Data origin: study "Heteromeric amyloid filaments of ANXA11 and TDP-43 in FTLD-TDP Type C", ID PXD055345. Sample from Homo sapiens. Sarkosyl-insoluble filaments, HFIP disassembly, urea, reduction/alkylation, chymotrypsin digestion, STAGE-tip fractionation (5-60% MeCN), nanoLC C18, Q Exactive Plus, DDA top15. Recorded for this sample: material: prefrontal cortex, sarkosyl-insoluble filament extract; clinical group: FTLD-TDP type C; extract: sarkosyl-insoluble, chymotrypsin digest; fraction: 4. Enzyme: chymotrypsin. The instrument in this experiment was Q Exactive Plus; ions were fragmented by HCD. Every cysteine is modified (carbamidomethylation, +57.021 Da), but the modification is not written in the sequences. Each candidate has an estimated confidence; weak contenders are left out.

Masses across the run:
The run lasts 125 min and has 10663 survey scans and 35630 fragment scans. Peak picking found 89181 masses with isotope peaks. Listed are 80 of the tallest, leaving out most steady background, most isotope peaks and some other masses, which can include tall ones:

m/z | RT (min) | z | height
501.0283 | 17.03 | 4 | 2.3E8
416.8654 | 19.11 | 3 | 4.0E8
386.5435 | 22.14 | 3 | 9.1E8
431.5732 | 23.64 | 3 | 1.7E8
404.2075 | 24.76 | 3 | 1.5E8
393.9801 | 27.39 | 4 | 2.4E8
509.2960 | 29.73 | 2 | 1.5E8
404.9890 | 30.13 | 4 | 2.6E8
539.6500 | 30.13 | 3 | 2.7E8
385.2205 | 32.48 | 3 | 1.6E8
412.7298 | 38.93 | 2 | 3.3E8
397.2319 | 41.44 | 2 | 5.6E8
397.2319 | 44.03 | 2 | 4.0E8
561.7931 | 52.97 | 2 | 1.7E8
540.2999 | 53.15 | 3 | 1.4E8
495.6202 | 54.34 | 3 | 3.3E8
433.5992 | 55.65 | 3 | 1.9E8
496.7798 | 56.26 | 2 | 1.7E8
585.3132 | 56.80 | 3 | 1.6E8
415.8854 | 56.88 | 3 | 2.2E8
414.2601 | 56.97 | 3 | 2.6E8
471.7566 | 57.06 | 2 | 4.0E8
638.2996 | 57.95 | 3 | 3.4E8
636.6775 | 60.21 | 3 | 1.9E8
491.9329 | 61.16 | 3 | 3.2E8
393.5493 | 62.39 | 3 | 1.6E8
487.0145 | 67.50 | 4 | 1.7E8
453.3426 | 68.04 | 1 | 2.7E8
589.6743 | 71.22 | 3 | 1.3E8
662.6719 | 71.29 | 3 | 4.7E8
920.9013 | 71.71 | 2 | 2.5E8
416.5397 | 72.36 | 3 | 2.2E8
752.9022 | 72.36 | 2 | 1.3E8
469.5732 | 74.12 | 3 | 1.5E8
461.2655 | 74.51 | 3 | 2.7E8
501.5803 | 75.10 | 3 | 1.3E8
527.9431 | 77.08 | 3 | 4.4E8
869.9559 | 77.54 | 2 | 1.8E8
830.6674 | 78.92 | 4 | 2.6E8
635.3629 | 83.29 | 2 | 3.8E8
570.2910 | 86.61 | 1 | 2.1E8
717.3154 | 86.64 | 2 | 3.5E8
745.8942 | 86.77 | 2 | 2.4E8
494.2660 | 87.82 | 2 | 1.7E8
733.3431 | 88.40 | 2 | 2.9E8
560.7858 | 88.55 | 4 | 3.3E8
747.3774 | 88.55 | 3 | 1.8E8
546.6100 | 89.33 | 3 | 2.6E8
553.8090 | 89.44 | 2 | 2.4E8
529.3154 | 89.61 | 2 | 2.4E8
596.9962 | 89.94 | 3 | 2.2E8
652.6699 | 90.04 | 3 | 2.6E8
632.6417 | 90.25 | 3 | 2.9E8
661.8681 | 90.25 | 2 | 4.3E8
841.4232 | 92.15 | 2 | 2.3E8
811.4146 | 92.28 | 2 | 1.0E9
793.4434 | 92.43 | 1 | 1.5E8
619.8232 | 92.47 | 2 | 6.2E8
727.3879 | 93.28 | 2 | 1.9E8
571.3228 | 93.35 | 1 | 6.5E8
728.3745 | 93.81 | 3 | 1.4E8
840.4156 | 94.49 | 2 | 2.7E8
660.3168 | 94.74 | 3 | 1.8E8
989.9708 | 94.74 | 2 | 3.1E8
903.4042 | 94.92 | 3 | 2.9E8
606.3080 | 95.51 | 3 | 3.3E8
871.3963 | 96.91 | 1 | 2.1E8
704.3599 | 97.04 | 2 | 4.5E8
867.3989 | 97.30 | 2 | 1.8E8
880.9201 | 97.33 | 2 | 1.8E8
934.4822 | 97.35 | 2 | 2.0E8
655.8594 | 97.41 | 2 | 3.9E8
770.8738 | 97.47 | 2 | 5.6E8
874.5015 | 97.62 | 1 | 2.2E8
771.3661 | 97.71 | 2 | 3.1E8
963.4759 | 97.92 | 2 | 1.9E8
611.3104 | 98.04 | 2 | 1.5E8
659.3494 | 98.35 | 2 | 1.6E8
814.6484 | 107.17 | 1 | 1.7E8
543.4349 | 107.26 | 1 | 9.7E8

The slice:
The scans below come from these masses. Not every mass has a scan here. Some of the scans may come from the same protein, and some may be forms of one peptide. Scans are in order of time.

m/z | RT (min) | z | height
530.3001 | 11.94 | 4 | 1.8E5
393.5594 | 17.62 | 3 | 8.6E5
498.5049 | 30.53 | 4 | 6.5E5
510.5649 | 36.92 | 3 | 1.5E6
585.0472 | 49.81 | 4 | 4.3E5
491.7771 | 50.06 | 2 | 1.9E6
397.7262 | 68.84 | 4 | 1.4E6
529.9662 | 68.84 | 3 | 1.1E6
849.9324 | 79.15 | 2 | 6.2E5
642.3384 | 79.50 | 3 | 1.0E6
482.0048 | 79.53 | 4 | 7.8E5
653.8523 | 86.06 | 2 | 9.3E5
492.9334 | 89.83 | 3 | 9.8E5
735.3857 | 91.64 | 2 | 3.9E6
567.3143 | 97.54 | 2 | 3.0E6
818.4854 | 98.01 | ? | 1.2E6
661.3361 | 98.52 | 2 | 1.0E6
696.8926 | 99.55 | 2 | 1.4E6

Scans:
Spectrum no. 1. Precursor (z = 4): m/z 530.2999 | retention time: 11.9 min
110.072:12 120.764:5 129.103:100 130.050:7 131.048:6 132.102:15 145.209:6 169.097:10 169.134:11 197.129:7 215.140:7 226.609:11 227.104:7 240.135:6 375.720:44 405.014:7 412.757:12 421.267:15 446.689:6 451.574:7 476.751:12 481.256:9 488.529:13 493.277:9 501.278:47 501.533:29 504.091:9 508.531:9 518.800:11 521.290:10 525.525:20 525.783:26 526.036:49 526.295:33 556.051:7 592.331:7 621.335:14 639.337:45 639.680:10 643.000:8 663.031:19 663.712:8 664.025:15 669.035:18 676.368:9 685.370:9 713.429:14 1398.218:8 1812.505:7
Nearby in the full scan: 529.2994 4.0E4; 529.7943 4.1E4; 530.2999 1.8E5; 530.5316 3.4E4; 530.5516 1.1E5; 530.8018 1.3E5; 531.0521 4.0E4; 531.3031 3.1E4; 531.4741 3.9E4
Proposed peptide: KKKQAEKPVESDSKKSSTL (strong)
Fragment matches:
129.103	b2 2+
132.102	y1
169.134	internal PV-CO
197.129	internal PV
215.140	y2-H2O
375.720	y7 2+
412.757	b7-NH3 2+
421.267	b7 2+
476.751	y9 2+
526.036	precursor-NH3 4+
621.335	y17 3+
639.337	y12 2+
663.031	b18 3+
664.025	y18 3+
676.368	b12-NH3 2+
713.429	b6

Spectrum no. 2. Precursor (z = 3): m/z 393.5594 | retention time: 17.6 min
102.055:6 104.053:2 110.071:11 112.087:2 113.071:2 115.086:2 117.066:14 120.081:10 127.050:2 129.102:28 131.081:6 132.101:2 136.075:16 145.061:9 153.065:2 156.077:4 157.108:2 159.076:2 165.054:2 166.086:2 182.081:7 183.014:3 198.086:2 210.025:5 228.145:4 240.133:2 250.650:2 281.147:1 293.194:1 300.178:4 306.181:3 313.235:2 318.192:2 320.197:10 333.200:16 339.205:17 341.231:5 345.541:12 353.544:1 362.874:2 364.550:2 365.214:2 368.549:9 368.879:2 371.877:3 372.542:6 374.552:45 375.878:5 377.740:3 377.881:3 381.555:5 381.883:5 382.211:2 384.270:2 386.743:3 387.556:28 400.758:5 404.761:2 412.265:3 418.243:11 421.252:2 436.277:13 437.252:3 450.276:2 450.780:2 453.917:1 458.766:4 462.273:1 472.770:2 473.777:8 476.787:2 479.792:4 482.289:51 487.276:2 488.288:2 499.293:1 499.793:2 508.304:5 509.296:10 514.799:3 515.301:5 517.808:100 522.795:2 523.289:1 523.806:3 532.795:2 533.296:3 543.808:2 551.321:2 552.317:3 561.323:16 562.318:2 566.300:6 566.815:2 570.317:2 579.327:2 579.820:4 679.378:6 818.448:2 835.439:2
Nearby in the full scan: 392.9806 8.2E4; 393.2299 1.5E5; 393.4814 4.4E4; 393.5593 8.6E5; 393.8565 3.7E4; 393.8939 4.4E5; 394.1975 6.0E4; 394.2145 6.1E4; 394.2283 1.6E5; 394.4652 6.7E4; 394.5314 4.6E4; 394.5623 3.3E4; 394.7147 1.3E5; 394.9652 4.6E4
Proposed peptide: GSAKRIERVY (very strong)
Fragment matches:
102.055	imm. E
112.087	imm. R-NH3
117.066	a2
127.050	b2-H2O
131.081	internal SA-CO
136.075	imm. Y
145.061	b2
159.076	internal SA
182.081	y1
198.086	b3-H2O
250.650	b5 2+
281.147	y2
345.541	y8 3+
374.552	y9 3+
387.556	precursor-H2O 3+
418.243	y6 2+
437.252	y3
473.777	y7-NH3 2+
482.289	y7 2+
499.293	b9 2+
509.296	y8-NH3 2+
517.808	y8 2+
552.317	y9-H2O 2+
561.323	y9 2+
679.378	y5
818.448	y6-NH3

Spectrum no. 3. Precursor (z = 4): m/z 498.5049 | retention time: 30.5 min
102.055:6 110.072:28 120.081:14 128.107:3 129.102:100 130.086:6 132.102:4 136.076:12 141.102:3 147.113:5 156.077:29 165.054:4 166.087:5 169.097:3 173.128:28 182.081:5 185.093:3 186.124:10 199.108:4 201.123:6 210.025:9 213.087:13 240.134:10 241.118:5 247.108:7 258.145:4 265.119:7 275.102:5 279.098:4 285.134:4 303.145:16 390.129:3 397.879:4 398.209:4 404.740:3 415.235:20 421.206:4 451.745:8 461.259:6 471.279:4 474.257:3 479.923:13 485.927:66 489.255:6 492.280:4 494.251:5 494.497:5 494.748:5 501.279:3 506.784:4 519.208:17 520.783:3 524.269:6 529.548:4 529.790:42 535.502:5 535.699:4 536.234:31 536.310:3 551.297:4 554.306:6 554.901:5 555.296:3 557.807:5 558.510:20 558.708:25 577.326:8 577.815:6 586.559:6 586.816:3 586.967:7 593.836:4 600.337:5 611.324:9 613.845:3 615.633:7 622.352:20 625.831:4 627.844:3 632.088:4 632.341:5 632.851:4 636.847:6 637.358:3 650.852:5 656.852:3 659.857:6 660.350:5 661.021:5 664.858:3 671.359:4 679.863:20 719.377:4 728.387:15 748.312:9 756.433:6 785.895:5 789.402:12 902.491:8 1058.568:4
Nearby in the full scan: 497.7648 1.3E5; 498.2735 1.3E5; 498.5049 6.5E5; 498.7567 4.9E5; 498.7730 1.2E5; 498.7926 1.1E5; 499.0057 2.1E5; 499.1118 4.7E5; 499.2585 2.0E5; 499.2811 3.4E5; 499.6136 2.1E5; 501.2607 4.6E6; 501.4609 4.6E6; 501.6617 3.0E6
Proposed peptide: KEYDPDGKGVISKRDFH (very strong)
Fragment matches:
102.055	imm. E
110.072	imm. H
120.081	imm. F
136.076	imm. Y
156.077	y1
173.128	internal IS-CO
185.093	internal DP-CO
186.124	internal GK
201.123	internal IS
213.087	internal DP
240.134	b2-H2O
241.118	b2-NH3
258.145	b2
279.098	internal YD
285.134	y2-H2O
303.145	y2
415.235	y11 3+
421.206	b3
451.745	y7 2+
485.927	y13 3+
494.251	precursor-NH3 4+
494.497	precursor-NH3 4+ iso1
494.748	precursor-NH3 4+ iso2
501.279	y8 2+
519.208	b4-NH3
520.783	y9-H2O 2+
524.269	y14 3+
529.790	y9 2+
536.234	b4
593.836	y10 2+
622.352	y11 2+
679.863	y12 2+
719.377	y13-H2O 2+
728.387	y13 2+
748.312	b6
785.895	y14 2+
789.402	y6
902.491	y7
1058.568	y9

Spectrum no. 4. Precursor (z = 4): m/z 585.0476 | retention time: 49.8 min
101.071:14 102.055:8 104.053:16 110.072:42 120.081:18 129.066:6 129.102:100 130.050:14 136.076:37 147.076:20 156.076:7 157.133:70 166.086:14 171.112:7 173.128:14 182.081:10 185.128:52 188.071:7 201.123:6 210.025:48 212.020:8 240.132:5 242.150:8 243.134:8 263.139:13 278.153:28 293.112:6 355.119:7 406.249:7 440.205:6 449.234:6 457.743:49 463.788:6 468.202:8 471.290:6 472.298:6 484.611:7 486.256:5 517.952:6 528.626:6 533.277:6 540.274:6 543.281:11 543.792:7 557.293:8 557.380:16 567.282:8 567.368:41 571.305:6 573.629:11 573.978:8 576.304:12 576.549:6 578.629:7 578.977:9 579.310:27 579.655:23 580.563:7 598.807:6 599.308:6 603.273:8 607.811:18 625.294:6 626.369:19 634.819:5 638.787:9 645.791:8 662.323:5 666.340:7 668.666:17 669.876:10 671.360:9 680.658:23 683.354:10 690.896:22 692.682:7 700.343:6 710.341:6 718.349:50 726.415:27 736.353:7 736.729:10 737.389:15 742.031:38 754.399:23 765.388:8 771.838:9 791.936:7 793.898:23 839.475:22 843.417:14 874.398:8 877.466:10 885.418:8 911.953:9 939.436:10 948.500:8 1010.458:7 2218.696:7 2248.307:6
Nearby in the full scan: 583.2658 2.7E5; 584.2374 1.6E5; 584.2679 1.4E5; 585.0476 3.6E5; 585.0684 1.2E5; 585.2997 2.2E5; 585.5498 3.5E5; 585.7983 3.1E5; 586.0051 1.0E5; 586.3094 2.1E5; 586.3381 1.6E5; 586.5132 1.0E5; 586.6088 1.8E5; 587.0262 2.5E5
Proposed peptide: LALGCHVGISDEHAEDKVKKM (very strong)
Fragment matches:
102.055	imm. E
104.053	imm. M
110.072	imm. H
157.133	a2
185.128	b2
242.150	internal ALG
278.153	y2
355.119	internal GCH
406.249	y3
468.202	internal LGCH
471.290	internal DKVK
543.281	y9 2+
598.807	y10-H2O 2+
599.308	y10-NH3 2+
607.811	y10 2+
680.658	y18 3+
700.343	y12-NH3 2+
718.349	y19 3+
742.031	y20 3+
765.388	y13 2+
793.898	y14 2+
843.417	y15 2+
877.466	y7
911.953	y16 2+
948.500	y8

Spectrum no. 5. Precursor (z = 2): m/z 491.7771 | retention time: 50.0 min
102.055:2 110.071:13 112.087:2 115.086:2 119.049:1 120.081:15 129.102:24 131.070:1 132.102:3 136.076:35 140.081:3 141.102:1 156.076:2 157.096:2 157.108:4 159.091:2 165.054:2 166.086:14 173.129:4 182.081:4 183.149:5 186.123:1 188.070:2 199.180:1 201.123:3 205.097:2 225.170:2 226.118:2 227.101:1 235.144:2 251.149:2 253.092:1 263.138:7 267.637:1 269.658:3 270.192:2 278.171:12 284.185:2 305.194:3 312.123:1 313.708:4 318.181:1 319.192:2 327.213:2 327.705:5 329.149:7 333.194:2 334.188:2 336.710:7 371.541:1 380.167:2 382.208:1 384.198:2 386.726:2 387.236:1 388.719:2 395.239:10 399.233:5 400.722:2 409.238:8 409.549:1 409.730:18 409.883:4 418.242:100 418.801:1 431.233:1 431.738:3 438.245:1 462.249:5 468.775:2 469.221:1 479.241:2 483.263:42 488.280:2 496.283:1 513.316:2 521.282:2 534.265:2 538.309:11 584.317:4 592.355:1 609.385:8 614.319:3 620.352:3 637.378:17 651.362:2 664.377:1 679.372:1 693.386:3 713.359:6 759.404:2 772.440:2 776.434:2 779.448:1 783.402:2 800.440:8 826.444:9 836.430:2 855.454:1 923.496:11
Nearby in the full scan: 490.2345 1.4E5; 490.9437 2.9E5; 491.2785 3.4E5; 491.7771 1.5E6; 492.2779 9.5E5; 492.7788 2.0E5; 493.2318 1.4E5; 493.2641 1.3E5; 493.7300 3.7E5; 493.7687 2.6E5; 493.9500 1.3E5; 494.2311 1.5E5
Proposed peptide: RIERVYF (very strong)
Fragment matches:
102.055	imm. E
112.087	imm. R-NH3
120.081	imm. F
136.076	imm. Y
166.086	y1
269.658	b4-NH3 2+
270.192	b2
278.171	b4 2+
319.192	b5-NH3 2+
327.705	b5 2+
329.149	y2
382.208	b3-NH3
399.233	b3
400.722	b6-NH3 2+
409.238	b6 2+
483.263	precursor-NH3 2+
538.309	b4-NH3
584.317	y4
637.378	b5-NH3
713.359	y5
800.440	b6-NH3
826.444	y6

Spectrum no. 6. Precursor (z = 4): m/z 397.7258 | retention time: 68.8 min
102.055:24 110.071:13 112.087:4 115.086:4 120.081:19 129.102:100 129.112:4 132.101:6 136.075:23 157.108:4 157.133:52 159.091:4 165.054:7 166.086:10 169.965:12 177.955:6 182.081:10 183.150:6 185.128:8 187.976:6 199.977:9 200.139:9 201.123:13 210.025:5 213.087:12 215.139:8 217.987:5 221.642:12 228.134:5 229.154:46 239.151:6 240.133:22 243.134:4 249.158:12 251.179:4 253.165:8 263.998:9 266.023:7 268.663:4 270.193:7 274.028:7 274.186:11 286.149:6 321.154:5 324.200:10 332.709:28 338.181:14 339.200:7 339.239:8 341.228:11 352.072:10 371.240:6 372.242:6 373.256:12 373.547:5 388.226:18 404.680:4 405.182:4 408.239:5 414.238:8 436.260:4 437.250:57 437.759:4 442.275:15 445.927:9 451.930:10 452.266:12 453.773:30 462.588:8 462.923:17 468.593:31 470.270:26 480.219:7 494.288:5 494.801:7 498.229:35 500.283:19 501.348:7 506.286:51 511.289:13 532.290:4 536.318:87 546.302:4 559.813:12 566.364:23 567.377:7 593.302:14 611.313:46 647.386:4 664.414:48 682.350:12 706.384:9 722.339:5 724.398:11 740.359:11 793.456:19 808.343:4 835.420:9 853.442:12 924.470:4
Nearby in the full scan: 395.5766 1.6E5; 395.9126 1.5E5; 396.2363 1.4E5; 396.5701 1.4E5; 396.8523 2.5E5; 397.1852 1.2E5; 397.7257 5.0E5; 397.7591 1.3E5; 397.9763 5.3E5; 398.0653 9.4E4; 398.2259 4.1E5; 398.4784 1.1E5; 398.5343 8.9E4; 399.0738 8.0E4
Proposed peptide: ALREPDLEKVVRY (very strong)
Fragment matches:
102.055	imm. E
112.087	imm. R-NH3
129.112	imm. R
136.075	imm. Y
157.133	a2
182.081	y1
185.128	b2
213.087	internal PD
215.139	internal LE-CO
243.134	internal LE
268.663	y4 2+
270.193	internal LR
286.149	internal RE
321.154	y2-NH3
324.200	b3-NH3
332.709	y5 2+
338.181	y2
341.228	b3
373.547	y9 3+
388.226	y6-H2O 2+
437.250	y3
442.275	a4
452.266	b4-H2O
453.773	y7 2+
468.593	y11 3+
470.270	b4
498.229	internal REPD
506.286	y12 3+
511.289	y8 2+
536.318	y4
559.813	y9 2+
647.386	y5-NH3
664.414	y5
682.350	b6
793.456	y6
924.470	b8

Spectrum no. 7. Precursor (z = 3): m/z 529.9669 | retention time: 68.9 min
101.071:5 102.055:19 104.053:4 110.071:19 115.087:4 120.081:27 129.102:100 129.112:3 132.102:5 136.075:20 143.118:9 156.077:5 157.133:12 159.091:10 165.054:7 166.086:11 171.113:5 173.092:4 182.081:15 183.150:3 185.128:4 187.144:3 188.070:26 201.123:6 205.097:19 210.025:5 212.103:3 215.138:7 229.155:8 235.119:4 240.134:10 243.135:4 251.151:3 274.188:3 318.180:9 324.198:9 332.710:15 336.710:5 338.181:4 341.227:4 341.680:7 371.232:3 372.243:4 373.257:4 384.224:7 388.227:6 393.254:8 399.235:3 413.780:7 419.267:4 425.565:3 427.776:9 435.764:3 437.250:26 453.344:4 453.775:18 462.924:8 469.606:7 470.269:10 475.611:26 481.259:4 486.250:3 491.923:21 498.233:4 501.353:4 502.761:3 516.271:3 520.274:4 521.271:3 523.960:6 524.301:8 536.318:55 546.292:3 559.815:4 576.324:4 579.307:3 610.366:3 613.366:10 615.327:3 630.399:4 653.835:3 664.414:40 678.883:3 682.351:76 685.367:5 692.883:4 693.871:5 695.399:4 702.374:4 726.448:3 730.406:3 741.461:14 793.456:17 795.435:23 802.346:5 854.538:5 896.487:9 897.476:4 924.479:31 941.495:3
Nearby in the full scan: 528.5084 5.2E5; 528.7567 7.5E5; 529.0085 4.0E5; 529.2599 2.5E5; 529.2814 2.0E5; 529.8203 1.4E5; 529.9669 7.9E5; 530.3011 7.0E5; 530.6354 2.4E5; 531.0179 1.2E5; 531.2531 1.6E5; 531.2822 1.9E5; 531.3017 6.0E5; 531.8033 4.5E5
Same neutral mass as scan 6, in a different charge state and at about the same time. Recurring here: that scan's y2, y3, y4, y5, y5 2+, y6, y7 2+ and y9 2+.
Proposed peptide: ALREPDLEKVVRY (very strong)
Fragment matches:
102.055	imm. E
129.112	imm. R
136.075	imm. Y
157.133	a2
182.081	y1
185.128	b2
215.138	internal LE-CO
243.135	internal LE
332.710	y5 2+
338.181	y2
341.227	b3
341.680	b6 2+
388.227	y6-H2O 2+
399.235	internal LRE
437.250	y3
453.775	y7 2+
470.269	b4
498.233	internal REPD
523.960	precursor-H2O 3+
536.318	y4
559.815	y9 2+
576.324	b10 2+
615.327	y10-H2O 2+
664.414	y5
682.351	b6
693.871	y11-NH3 2+
695.399	b12-NH3 2+
793.456	y6
795.435	b7
896.487	a8
924.479	b8

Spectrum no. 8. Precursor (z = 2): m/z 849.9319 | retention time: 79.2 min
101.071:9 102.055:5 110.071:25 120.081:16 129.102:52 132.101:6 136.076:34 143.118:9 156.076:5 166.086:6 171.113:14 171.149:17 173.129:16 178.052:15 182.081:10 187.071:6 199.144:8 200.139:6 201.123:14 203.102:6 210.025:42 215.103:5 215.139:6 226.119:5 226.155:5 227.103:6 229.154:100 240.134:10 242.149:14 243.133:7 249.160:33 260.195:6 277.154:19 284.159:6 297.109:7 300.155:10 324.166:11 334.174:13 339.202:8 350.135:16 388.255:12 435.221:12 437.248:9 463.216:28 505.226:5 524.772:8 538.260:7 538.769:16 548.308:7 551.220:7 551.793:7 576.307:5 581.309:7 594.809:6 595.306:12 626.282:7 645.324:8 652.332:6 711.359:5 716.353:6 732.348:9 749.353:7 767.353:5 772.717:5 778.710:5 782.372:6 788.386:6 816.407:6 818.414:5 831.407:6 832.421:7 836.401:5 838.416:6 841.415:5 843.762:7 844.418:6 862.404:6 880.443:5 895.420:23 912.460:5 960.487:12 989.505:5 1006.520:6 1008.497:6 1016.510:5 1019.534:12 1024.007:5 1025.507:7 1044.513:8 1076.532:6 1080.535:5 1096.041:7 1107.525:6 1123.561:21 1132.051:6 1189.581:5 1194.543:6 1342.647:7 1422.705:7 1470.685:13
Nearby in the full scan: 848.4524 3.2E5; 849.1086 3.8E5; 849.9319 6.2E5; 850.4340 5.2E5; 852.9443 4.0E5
Proposed peptide: IYGEIYSDSSKVQPL (very strong)
Fragment matches:
101.071	imm. Q
102.055	imm. E
132.101	y1
136.076	imm. Y
229.154	y2
249.160	a2
277.154	b2
300.155	internal GEI
334.174	b3
339.202	y3-H2O
350.135	internal YGE
435.221	a4
463.216	b4
548.308	a5
576.307	b5
841.415	precursor-NH3 2+
960.487	y9
1123.561	y10
1342.647	b12
1422.705	y13

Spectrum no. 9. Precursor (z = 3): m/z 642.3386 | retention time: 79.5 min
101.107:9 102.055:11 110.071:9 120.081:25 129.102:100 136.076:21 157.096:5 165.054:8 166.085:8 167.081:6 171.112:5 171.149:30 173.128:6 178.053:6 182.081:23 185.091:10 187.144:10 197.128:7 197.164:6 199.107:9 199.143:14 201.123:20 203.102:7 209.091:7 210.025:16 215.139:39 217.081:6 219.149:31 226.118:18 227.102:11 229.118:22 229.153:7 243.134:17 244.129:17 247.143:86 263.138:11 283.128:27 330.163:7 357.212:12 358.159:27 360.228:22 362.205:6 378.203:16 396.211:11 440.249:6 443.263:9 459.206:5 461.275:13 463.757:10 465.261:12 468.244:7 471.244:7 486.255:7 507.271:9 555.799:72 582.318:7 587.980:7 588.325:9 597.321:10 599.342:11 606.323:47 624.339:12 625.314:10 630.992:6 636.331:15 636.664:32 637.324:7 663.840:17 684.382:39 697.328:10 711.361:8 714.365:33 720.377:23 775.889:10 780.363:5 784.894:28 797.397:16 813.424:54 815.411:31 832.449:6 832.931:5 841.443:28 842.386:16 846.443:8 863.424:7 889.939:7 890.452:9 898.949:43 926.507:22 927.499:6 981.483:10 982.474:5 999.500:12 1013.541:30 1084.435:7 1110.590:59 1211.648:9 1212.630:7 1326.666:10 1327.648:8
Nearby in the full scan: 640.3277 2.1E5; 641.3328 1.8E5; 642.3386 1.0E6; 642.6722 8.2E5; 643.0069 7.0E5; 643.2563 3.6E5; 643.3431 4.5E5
Proposed peptide: KDLELDTPSIEKRFAY (very strong)
Fragment matches:
101.107	a1
102.055	imm. E
120.081	imm. F
136.076	imm. Y
157.096	internal PS-CO
167.081	internal PS-H2O
171.112	internal TP-CO
173.128	internal SI-CO
182.081	y1
185.091	internal PS
199.107	internal TP
201.123	internal SI
215.139	internal LE-CO
217.081	internal DT
226.118	b2-H2O
227.102	b2-NH3
229.118	internal DL
243.134	internal LE
244.129	b2
330.163	internal LDT
357.212	b3
358.159	internal DLE
459.206	internal ELDT
463.757	y7 2+
468.244	b4-H2O
471.244	internal DLEL
486.255	b4
507.271	y8 2+
555.799	y9 2+
582.318	b5-NH3
597.321	y10-H2O 2+
599.342	b5
606.323	y10 2+
636.331	precursor-H2O 3+
636.664	precursor-NH3 3+
663.840	y11 2+
684.382	y5
714.365	b6
720.377	y12 2+
775.889	y13-H2O 2+
784.894	y13 2+
797.397	b7-H2O
813.424	y6
815.411	b7
832.931	y14-NH3 2+
841.443	y14 2+
898.949	y15 2+
926.507	y7
981.483	b9-H2O
982.474	b9-NH3
999.500	b9
1013.541	y8
1110.590	y9
1211.648	y10
1326.666	y11

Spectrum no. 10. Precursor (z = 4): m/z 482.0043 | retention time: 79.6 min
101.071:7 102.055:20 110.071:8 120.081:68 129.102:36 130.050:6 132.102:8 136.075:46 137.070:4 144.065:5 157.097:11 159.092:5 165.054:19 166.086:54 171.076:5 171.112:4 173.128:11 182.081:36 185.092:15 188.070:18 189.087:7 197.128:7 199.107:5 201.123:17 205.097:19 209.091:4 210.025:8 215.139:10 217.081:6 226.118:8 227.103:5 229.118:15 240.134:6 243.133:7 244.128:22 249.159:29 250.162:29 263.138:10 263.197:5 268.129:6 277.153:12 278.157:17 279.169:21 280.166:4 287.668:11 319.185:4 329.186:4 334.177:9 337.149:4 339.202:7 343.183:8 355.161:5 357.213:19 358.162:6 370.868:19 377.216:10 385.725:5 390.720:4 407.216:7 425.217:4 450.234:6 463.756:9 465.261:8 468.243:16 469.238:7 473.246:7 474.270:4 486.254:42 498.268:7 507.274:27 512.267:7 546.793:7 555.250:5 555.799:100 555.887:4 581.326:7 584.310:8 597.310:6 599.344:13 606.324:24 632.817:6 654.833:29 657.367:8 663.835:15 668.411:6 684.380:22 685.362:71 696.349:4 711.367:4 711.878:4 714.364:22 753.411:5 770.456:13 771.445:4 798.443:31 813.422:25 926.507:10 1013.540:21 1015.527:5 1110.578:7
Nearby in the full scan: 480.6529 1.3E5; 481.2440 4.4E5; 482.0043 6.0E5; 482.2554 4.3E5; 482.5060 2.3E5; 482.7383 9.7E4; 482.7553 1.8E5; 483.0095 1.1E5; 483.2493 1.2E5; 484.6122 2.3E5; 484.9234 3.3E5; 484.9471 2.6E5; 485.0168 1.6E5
Same neutral mass as scan 9, in a different charge state and at about the same time. The peaks in common include that scan's y6, y7, y7 2+, y8, y8 2+, y9 2+, y10 2+ and y11 2+.
Proposed peptide: KDLELDTPSIEKRFAY (very strong)
Fragment matches:
102.055	imm. E
120.081	imm. F
136.075	imm. Y
157.097	internal PS-CO
171.112	internal TP-CO
173.128	internal SI-CO
182.081	y1
185.092	internal PS
189.087	internal DT-CO
199.107	internal TP
201.123	internal SI
215.139	internal LE-CO
217.081	internal DT
226.118	b2-H2O
227.103	b2-NH3
229.118	internal DL
243.133	internal LE
244.128	b2
334.177	y5-NH3 2+
339.202	b3-H2O
357.213	b3
358.162	internal DLE
370.868	y9 3+
407.216	y6 2+
463.756	y7 2+
468.243	b4-H2O
486.254	b4
498.268	y8-H2O 2+
507.274	y8 2+
546.793	y9-H2O 2+
555.799	y9 2+
581.326	b5-H2O
599.344	b5
606.324	y10 2+
654.833	y11-H2O 2+
663.835	y11 2+
684.380	y5
685.362	b12 2+
696.349	b6-H2O
711.367	y12-H2O 2+
714.364	b6
813.422	y6
926.507	y7
1013.540	y8

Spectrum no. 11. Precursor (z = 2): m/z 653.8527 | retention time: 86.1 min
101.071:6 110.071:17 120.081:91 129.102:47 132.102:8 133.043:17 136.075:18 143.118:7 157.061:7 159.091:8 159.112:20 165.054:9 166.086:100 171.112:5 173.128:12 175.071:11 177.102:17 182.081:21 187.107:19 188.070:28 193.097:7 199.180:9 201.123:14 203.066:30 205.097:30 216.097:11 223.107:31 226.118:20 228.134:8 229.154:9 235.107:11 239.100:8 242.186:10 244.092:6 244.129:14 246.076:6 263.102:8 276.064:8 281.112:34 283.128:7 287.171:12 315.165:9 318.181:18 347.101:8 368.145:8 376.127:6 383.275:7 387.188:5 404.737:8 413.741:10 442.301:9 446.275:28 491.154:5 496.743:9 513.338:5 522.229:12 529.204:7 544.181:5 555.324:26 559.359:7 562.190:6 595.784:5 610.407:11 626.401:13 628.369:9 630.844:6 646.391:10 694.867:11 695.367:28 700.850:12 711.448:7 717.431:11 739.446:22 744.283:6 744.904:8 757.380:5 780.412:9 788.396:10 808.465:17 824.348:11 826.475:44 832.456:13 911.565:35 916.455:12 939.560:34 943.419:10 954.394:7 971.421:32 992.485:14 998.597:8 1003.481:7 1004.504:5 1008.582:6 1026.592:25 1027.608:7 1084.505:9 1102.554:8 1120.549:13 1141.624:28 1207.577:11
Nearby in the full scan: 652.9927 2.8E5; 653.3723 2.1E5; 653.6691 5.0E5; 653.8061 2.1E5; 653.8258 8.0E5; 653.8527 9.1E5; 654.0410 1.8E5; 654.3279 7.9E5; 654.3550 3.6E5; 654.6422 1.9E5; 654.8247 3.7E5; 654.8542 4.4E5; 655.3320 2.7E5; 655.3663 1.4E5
Proposed peptide: LLRVQESISDF (very strong)
Fragment matches:
101.071	imm. Q
120.081	imm. F
166.086	y1
199.180	a2
263.102	y2-H2O
281.112	y2
368.145	y3
383.275	b3
404.737	b7-H2O 2+
413.741	b7 2+
610.407	b5
711.448	a6
739.446	b6
808.465	b7-H2O
826.475	b7
911.565	a8
939.560	b8
998.597	a9
1008.582	b9-H2O
1026.592	b9
1141.624	b10
Likely co-fragmented peptide: VSGACDASIKLW, charge 2, m/z 653.83; its peaks: b2 187.107, y1 205.097, b3 244.129, b4 315.165, y2 318.181, y3 446.275, y4 559.359, y5 646.391, y6 717.431, y7 832.456, y8 992.485, b11 1102.554, y10 1120.549, y11 1207.577

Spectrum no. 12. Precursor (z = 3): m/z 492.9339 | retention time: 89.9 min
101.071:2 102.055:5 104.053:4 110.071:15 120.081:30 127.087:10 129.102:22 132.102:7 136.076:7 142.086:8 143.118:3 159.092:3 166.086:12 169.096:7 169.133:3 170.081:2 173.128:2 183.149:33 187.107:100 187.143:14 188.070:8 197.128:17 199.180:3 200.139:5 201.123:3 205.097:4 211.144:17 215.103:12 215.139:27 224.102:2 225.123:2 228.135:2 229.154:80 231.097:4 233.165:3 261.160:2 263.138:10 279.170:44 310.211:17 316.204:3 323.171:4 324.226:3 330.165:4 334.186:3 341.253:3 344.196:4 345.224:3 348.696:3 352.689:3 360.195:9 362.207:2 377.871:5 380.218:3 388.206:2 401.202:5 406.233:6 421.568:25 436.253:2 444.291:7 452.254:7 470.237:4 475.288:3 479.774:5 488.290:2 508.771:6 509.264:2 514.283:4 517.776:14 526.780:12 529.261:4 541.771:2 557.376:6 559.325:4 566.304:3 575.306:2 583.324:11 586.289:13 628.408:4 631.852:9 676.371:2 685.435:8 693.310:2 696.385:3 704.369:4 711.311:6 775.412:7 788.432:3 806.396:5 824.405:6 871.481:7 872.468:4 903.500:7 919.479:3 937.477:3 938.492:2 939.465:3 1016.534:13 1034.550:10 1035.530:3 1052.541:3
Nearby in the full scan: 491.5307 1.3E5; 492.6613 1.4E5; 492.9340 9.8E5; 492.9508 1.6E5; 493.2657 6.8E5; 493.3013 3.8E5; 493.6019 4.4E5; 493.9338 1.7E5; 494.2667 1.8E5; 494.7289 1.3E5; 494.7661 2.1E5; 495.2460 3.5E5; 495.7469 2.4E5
Proposed peptide: DVPLLNEHAKMPL (very strong)
Fragment matches:
102.055	imm. E
104.053	imm. M
110.071	imm. H
132.102	y1
187.107	a2
211.144	y2-H2O
215.103	b2
229.154	y2
310.211	internal VPL
324.226	internal PLL
348.696	y6 2+
360.195	y3
421.568	y11 3+
470.237	y8 2+
488.290	y4
517.776	y9-H2O 2+
526.780	y9 2+
559.325	y5
583.324	y10 2+
631.852	y11 2+
696.385	y6
704.369	internal PLLNEH
939.465	y8
1034.550	y9-H2O
1035.530	y9-NH3

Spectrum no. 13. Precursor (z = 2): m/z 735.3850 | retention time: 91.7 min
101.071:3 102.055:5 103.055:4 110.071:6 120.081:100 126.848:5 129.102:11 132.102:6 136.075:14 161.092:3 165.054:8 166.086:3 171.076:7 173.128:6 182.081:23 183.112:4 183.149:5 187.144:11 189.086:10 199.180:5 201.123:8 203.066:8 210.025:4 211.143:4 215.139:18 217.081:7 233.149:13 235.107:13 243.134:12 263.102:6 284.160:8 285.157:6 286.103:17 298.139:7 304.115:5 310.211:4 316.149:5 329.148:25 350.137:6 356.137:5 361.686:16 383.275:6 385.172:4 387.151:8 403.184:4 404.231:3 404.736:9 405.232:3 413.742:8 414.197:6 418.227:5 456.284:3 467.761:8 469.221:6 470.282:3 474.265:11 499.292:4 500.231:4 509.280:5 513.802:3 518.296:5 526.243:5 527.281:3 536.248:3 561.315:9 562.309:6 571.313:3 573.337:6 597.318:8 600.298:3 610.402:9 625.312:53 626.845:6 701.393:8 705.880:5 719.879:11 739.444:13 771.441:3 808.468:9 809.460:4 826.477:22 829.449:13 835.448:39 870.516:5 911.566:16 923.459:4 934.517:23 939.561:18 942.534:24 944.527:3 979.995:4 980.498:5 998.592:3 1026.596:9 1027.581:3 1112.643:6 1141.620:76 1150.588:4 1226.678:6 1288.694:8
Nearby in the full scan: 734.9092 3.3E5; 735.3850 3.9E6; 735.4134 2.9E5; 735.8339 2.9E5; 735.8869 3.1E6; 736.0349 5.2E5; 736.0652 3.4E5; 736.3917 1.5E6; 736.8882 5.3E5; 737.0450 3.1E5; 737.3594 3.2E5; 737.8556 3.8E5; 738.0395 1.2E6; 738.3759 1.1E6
Against scan 11, this peptide measures about 163.06 Da heavier. Recurring here: scan 11's b3, b5, b6, b7, b7 2+, b8, b9 and b10. Shifted by that mass: that scan's y1 to 329.148 (y2 here).
Proposed peptide: LLRVQESISDFY (very strong)
Fragment matches:
101.071	imm. Q
102.055	imm. E
120.081	imm. F
136.075	imm. Y
182.081	y1
199.180	a2
298.139	internal ISD-H2O
316.149	internal ISD
329.148	y2
350.137	internal SDF
383.275	b3
403.184	internal SISD
404.736	b7-H2O 2+
405.232	b7-NH3 2+
413.742	b7 2+
470.282	b8 2+
513.802	b9 2+
562.309	b10-H2O 2+
571.313	b10 2+
610.402	b5
739.444	b6
808.468	b7-H2O
826.477	b7
911.566	a8
939.561	b8
998.592	a9
1026.596	b9
1141.620	b10
1288.694	b11

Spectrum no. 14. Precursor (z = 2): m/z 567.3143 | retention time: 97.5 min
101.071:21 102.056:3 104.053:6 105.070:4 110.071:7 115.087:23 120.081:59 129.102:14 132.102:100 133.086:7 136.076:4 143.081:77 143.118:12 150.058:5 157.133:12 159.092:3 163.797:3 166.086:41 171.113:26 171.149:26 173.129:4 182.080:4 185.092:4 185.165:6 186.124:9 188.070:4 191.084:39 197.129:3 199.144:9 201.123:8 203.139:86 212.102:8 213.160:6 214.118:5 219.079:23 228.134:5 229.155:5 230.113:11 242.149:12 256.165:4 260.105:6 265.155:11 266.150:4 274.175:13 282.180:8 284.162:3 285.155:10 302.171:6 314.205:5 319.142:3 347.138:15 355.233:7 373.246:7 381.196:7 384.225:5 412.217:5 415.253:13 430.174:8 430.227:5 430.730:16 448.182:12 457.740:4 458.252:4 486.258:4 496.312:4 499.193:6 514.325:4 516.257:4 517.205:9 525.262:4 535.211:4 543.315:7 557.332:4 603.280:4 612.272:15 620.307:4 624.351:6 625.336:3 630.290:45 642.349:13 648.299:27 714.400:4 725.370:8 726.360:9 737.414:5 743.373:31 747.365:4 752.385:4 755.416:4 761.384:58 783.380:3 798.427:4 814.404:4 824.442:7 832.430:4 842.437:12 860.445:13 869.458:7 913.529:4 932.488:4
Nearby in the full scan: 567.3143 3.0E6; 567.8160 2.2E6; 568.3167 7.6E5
Proposed peptide: SMQTSLIVAAL (very strong)
Fragment matches:
101.071	imm. Q
104.053	imm. M
115.087	internal AA-CO
132.102	y1
143.081	internal AA
143.118	internal VA-CO
171.113	internal VA
173.129	internal SL-CO
185.165	internal IV-CO
191.084	a2
201.123	internal SL
203.139	y2
212.102	internal QT-H2O
213.160	internal IV
219.079	b2
230.113	internal QT
242.149	internal VAA
256.165	y3-H2O
260.105	internal MQ
274.175	y3
284.162	internal TSL-H2O
302.171	internal TSL
314.205	internal SLI
319.142	a3
347.138	b3
355.233	y4-H2O
373.246	y4
415.253	internal TSLI
430.174	b4-H2O
430.227	internal QTSL
448.182	b4
517.205	b5-H2O
535.211	b5
620.307	a6
630.290	b6-H2O
648.299	b6
743.373	b7-H2O
761.384	b7
842.437	b8-H2O
860.445	b8

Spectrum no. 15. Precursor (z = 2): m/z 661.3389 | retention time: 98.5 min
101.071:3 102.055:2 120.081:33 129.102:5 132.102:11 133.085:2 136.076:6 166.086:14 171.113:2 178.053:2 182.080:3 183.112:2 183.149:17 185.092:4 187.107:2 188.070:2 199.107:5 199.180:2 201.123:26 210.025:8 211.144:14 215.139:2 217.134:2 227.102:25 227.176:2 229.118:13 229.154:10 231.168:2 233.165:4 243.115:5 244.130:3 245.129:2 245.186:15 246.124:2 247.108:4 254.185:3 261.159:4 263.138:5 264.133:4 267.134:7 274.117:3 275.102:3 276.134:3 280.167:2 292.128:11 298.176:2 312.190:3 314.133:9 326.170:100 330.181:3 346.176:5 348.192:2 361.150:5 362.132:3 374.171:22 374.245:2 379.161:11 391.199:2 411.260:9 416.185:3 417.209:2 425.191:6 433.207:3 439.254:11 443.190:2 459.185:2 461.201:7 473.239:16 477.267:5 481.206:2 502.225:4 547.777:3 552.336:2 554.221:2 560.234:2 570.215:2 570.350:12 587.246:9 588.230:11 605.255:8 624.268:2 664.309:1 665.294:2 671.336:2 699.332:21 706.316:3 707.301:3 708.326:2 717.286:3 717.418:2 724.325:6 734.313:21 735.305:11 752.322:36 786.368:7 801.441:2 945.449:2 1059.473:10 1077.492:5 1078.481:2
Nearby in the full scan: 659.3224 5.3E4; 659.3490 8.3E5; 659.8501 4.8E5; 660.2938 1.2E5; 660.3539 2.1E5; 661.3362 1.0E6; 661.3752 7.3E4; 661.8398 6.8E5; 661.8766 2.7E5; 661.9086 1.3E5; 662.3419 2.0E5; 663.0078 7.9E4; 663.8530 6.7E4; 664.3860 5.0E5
Proposed peptide: QYSPEFPLDIL (very strong)
Fragment matches:
101.071	a1
102.055	imm. E
120.081	imm. F
132.102	y1
136.076	imm. Y
227.176	y2-H2O
245.186	y2
264.133	a2
274.117	b2-H2O
275.102	b2-NH3
292.128	b2
314.133	internal SPE
326.170	internal PLD
361.150	b3-H2O
362.132	b3-NH3
374.171	internal PEF
379.161	b3
439.254	internal PLDI
459.185	b4-NH3
461.201	internal SPEF
473.239	internal FPLD
552.336	y5-H2O
570.350	y5
587.246	b5-H2O
588.230	b5-NH3
605.255	b5
699.332	internal PEFPLD
717.418	y6
724.325	a6
734.313	b6-H2O
752.322	b6
1059.473	b9-H2O
1077.492	b9

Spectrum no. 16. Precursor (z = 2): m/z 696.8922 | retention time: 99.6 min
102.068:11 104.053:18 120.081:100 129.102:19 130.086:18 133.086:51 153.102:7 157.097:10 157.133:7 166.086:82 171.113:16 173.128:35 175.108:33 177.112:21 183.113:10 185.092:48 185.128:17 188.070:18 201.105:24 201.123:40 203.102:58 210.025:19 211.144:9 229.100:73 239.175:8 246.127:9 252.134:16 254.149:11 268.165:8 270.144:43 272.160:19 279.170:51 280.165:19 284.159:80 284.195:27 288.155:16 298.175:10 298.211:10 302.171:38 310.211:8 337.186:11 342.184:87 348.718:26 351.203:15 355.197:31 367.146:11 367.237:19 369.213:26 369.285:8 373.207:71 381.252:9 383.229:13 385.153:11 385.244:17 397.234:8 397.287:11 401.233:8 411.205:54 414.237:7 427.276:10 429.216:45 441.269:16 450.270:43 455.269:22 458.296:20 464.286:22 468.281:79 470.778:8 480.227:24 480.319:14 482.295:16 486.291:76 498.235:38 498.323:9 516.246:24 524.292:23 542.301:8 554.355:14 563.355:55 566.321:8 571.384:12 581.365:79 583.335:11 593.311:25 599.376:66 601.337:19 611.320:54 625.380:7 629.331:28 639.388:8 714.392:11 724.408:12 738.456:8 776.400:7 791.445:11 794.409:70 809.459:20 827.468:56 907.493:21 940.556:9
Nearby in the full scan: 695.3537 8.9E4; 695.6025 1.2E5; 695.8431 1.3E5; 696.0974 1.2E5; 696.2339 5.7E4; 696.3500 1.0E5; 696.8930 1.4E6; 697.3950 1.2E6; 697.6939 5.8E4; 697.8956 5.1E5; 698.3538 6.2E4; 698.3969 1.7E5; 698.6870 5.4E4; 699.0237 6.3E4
Proposed peptide: TTVALLPMLSSLF (very strong)
Fragment matches:
104.053	imm. M
120.081	imm. F
157.133	internal AL-CO
166.086	y1
171.113	internal VA
173.128	internal TV-CO
175.108	a2
183.113	internal TV-H2O
185.092	b2-H2O
185.128	internal AL
201.105	internal PM-CO
201.123	internal TV
203.102	b2
211.144	internal LP
229.100	internal PM
254.149	internal TVA-H2O
270.144	internal LSS-H2O
272.160	internal TVA
279.170	y2
284.159	b3-H2O
284.195	internal VAL
288.155	internal LSS
298.211	internal ALL
302.171	b3
342.184	internal LPM
355.197	b4-H2O
373.207	b4
385.244	internal TVAL
429.216	internal PMLS
455.269	internal LLPM
458.296	a5
468.281	b5-H2O
486.291	b5
516.246	internal PMLSS
566.321	y5
571.384	a6
581.365	b6-H2O
599.376	b6
629.331	internal PMLSSL
776.400	y7-H2O
794.409	y7
809.459	b8-H2O
827.468	b8
907.493	y8
940.556	b9

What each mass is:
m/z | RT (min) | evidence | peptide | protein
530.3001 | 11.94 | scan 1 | KKKQAEKPVESDSKKSSTL | RYR2
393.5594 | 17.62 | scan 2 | GSAKRIERVY | RYR2
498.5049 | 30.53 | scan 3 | KEYDPDGKGVISKRDFH | RYR2
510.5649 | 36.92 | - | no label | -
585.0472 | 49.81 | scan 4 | LALGCHVGISDEHAEDKVKKM | RYR2
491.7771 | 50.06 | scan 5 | RIERVYF | RYR2
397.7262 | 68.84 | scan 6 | ALREPDLEKVVRY | RYR2
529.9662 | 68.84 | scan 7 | ALREPDLEKVVRY | RYR2
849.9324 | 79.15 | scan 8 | IYGEIYSDSSKVQPL | RYR2
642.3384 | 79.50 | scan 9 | KDLELDTPSIEKRFAY | RYR2
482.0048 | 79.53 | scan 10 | KDLELDTPSIEKRFAY | RYR2
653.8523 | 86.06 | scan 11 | LLRVQESISDF | RYR2
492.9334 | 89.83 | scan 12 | DVPLLNEHAKMPL | RYR2
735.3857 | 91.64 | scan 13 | LLRVQESISDFY | RYR2
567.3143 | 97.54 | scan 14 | SMQTSLIVAAL | RYR2
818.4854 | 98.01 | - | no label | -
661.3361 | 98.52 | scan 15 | QYSPEFPLDIL | RYR2
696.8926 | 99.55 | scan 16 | TTVALLPMLSSLF | RYR2

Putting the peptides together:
- Scans 1, 2, 3, 4, 5, 6, 7, 8, 9, 10, 11, 12, 13, 14, 15 and 16: 14 peptides of Ryanodine receptor 2 (RYR2, Q92736). These scans cover residues 944-964, 1777-1787, 2040-2058, 2256-2268, 2595-2607, 2742-2756, 2908-2923, 3097-3109, 3460-3470, 3878-3889, 4033-4049 and 4140-4150 of its 4967 residues.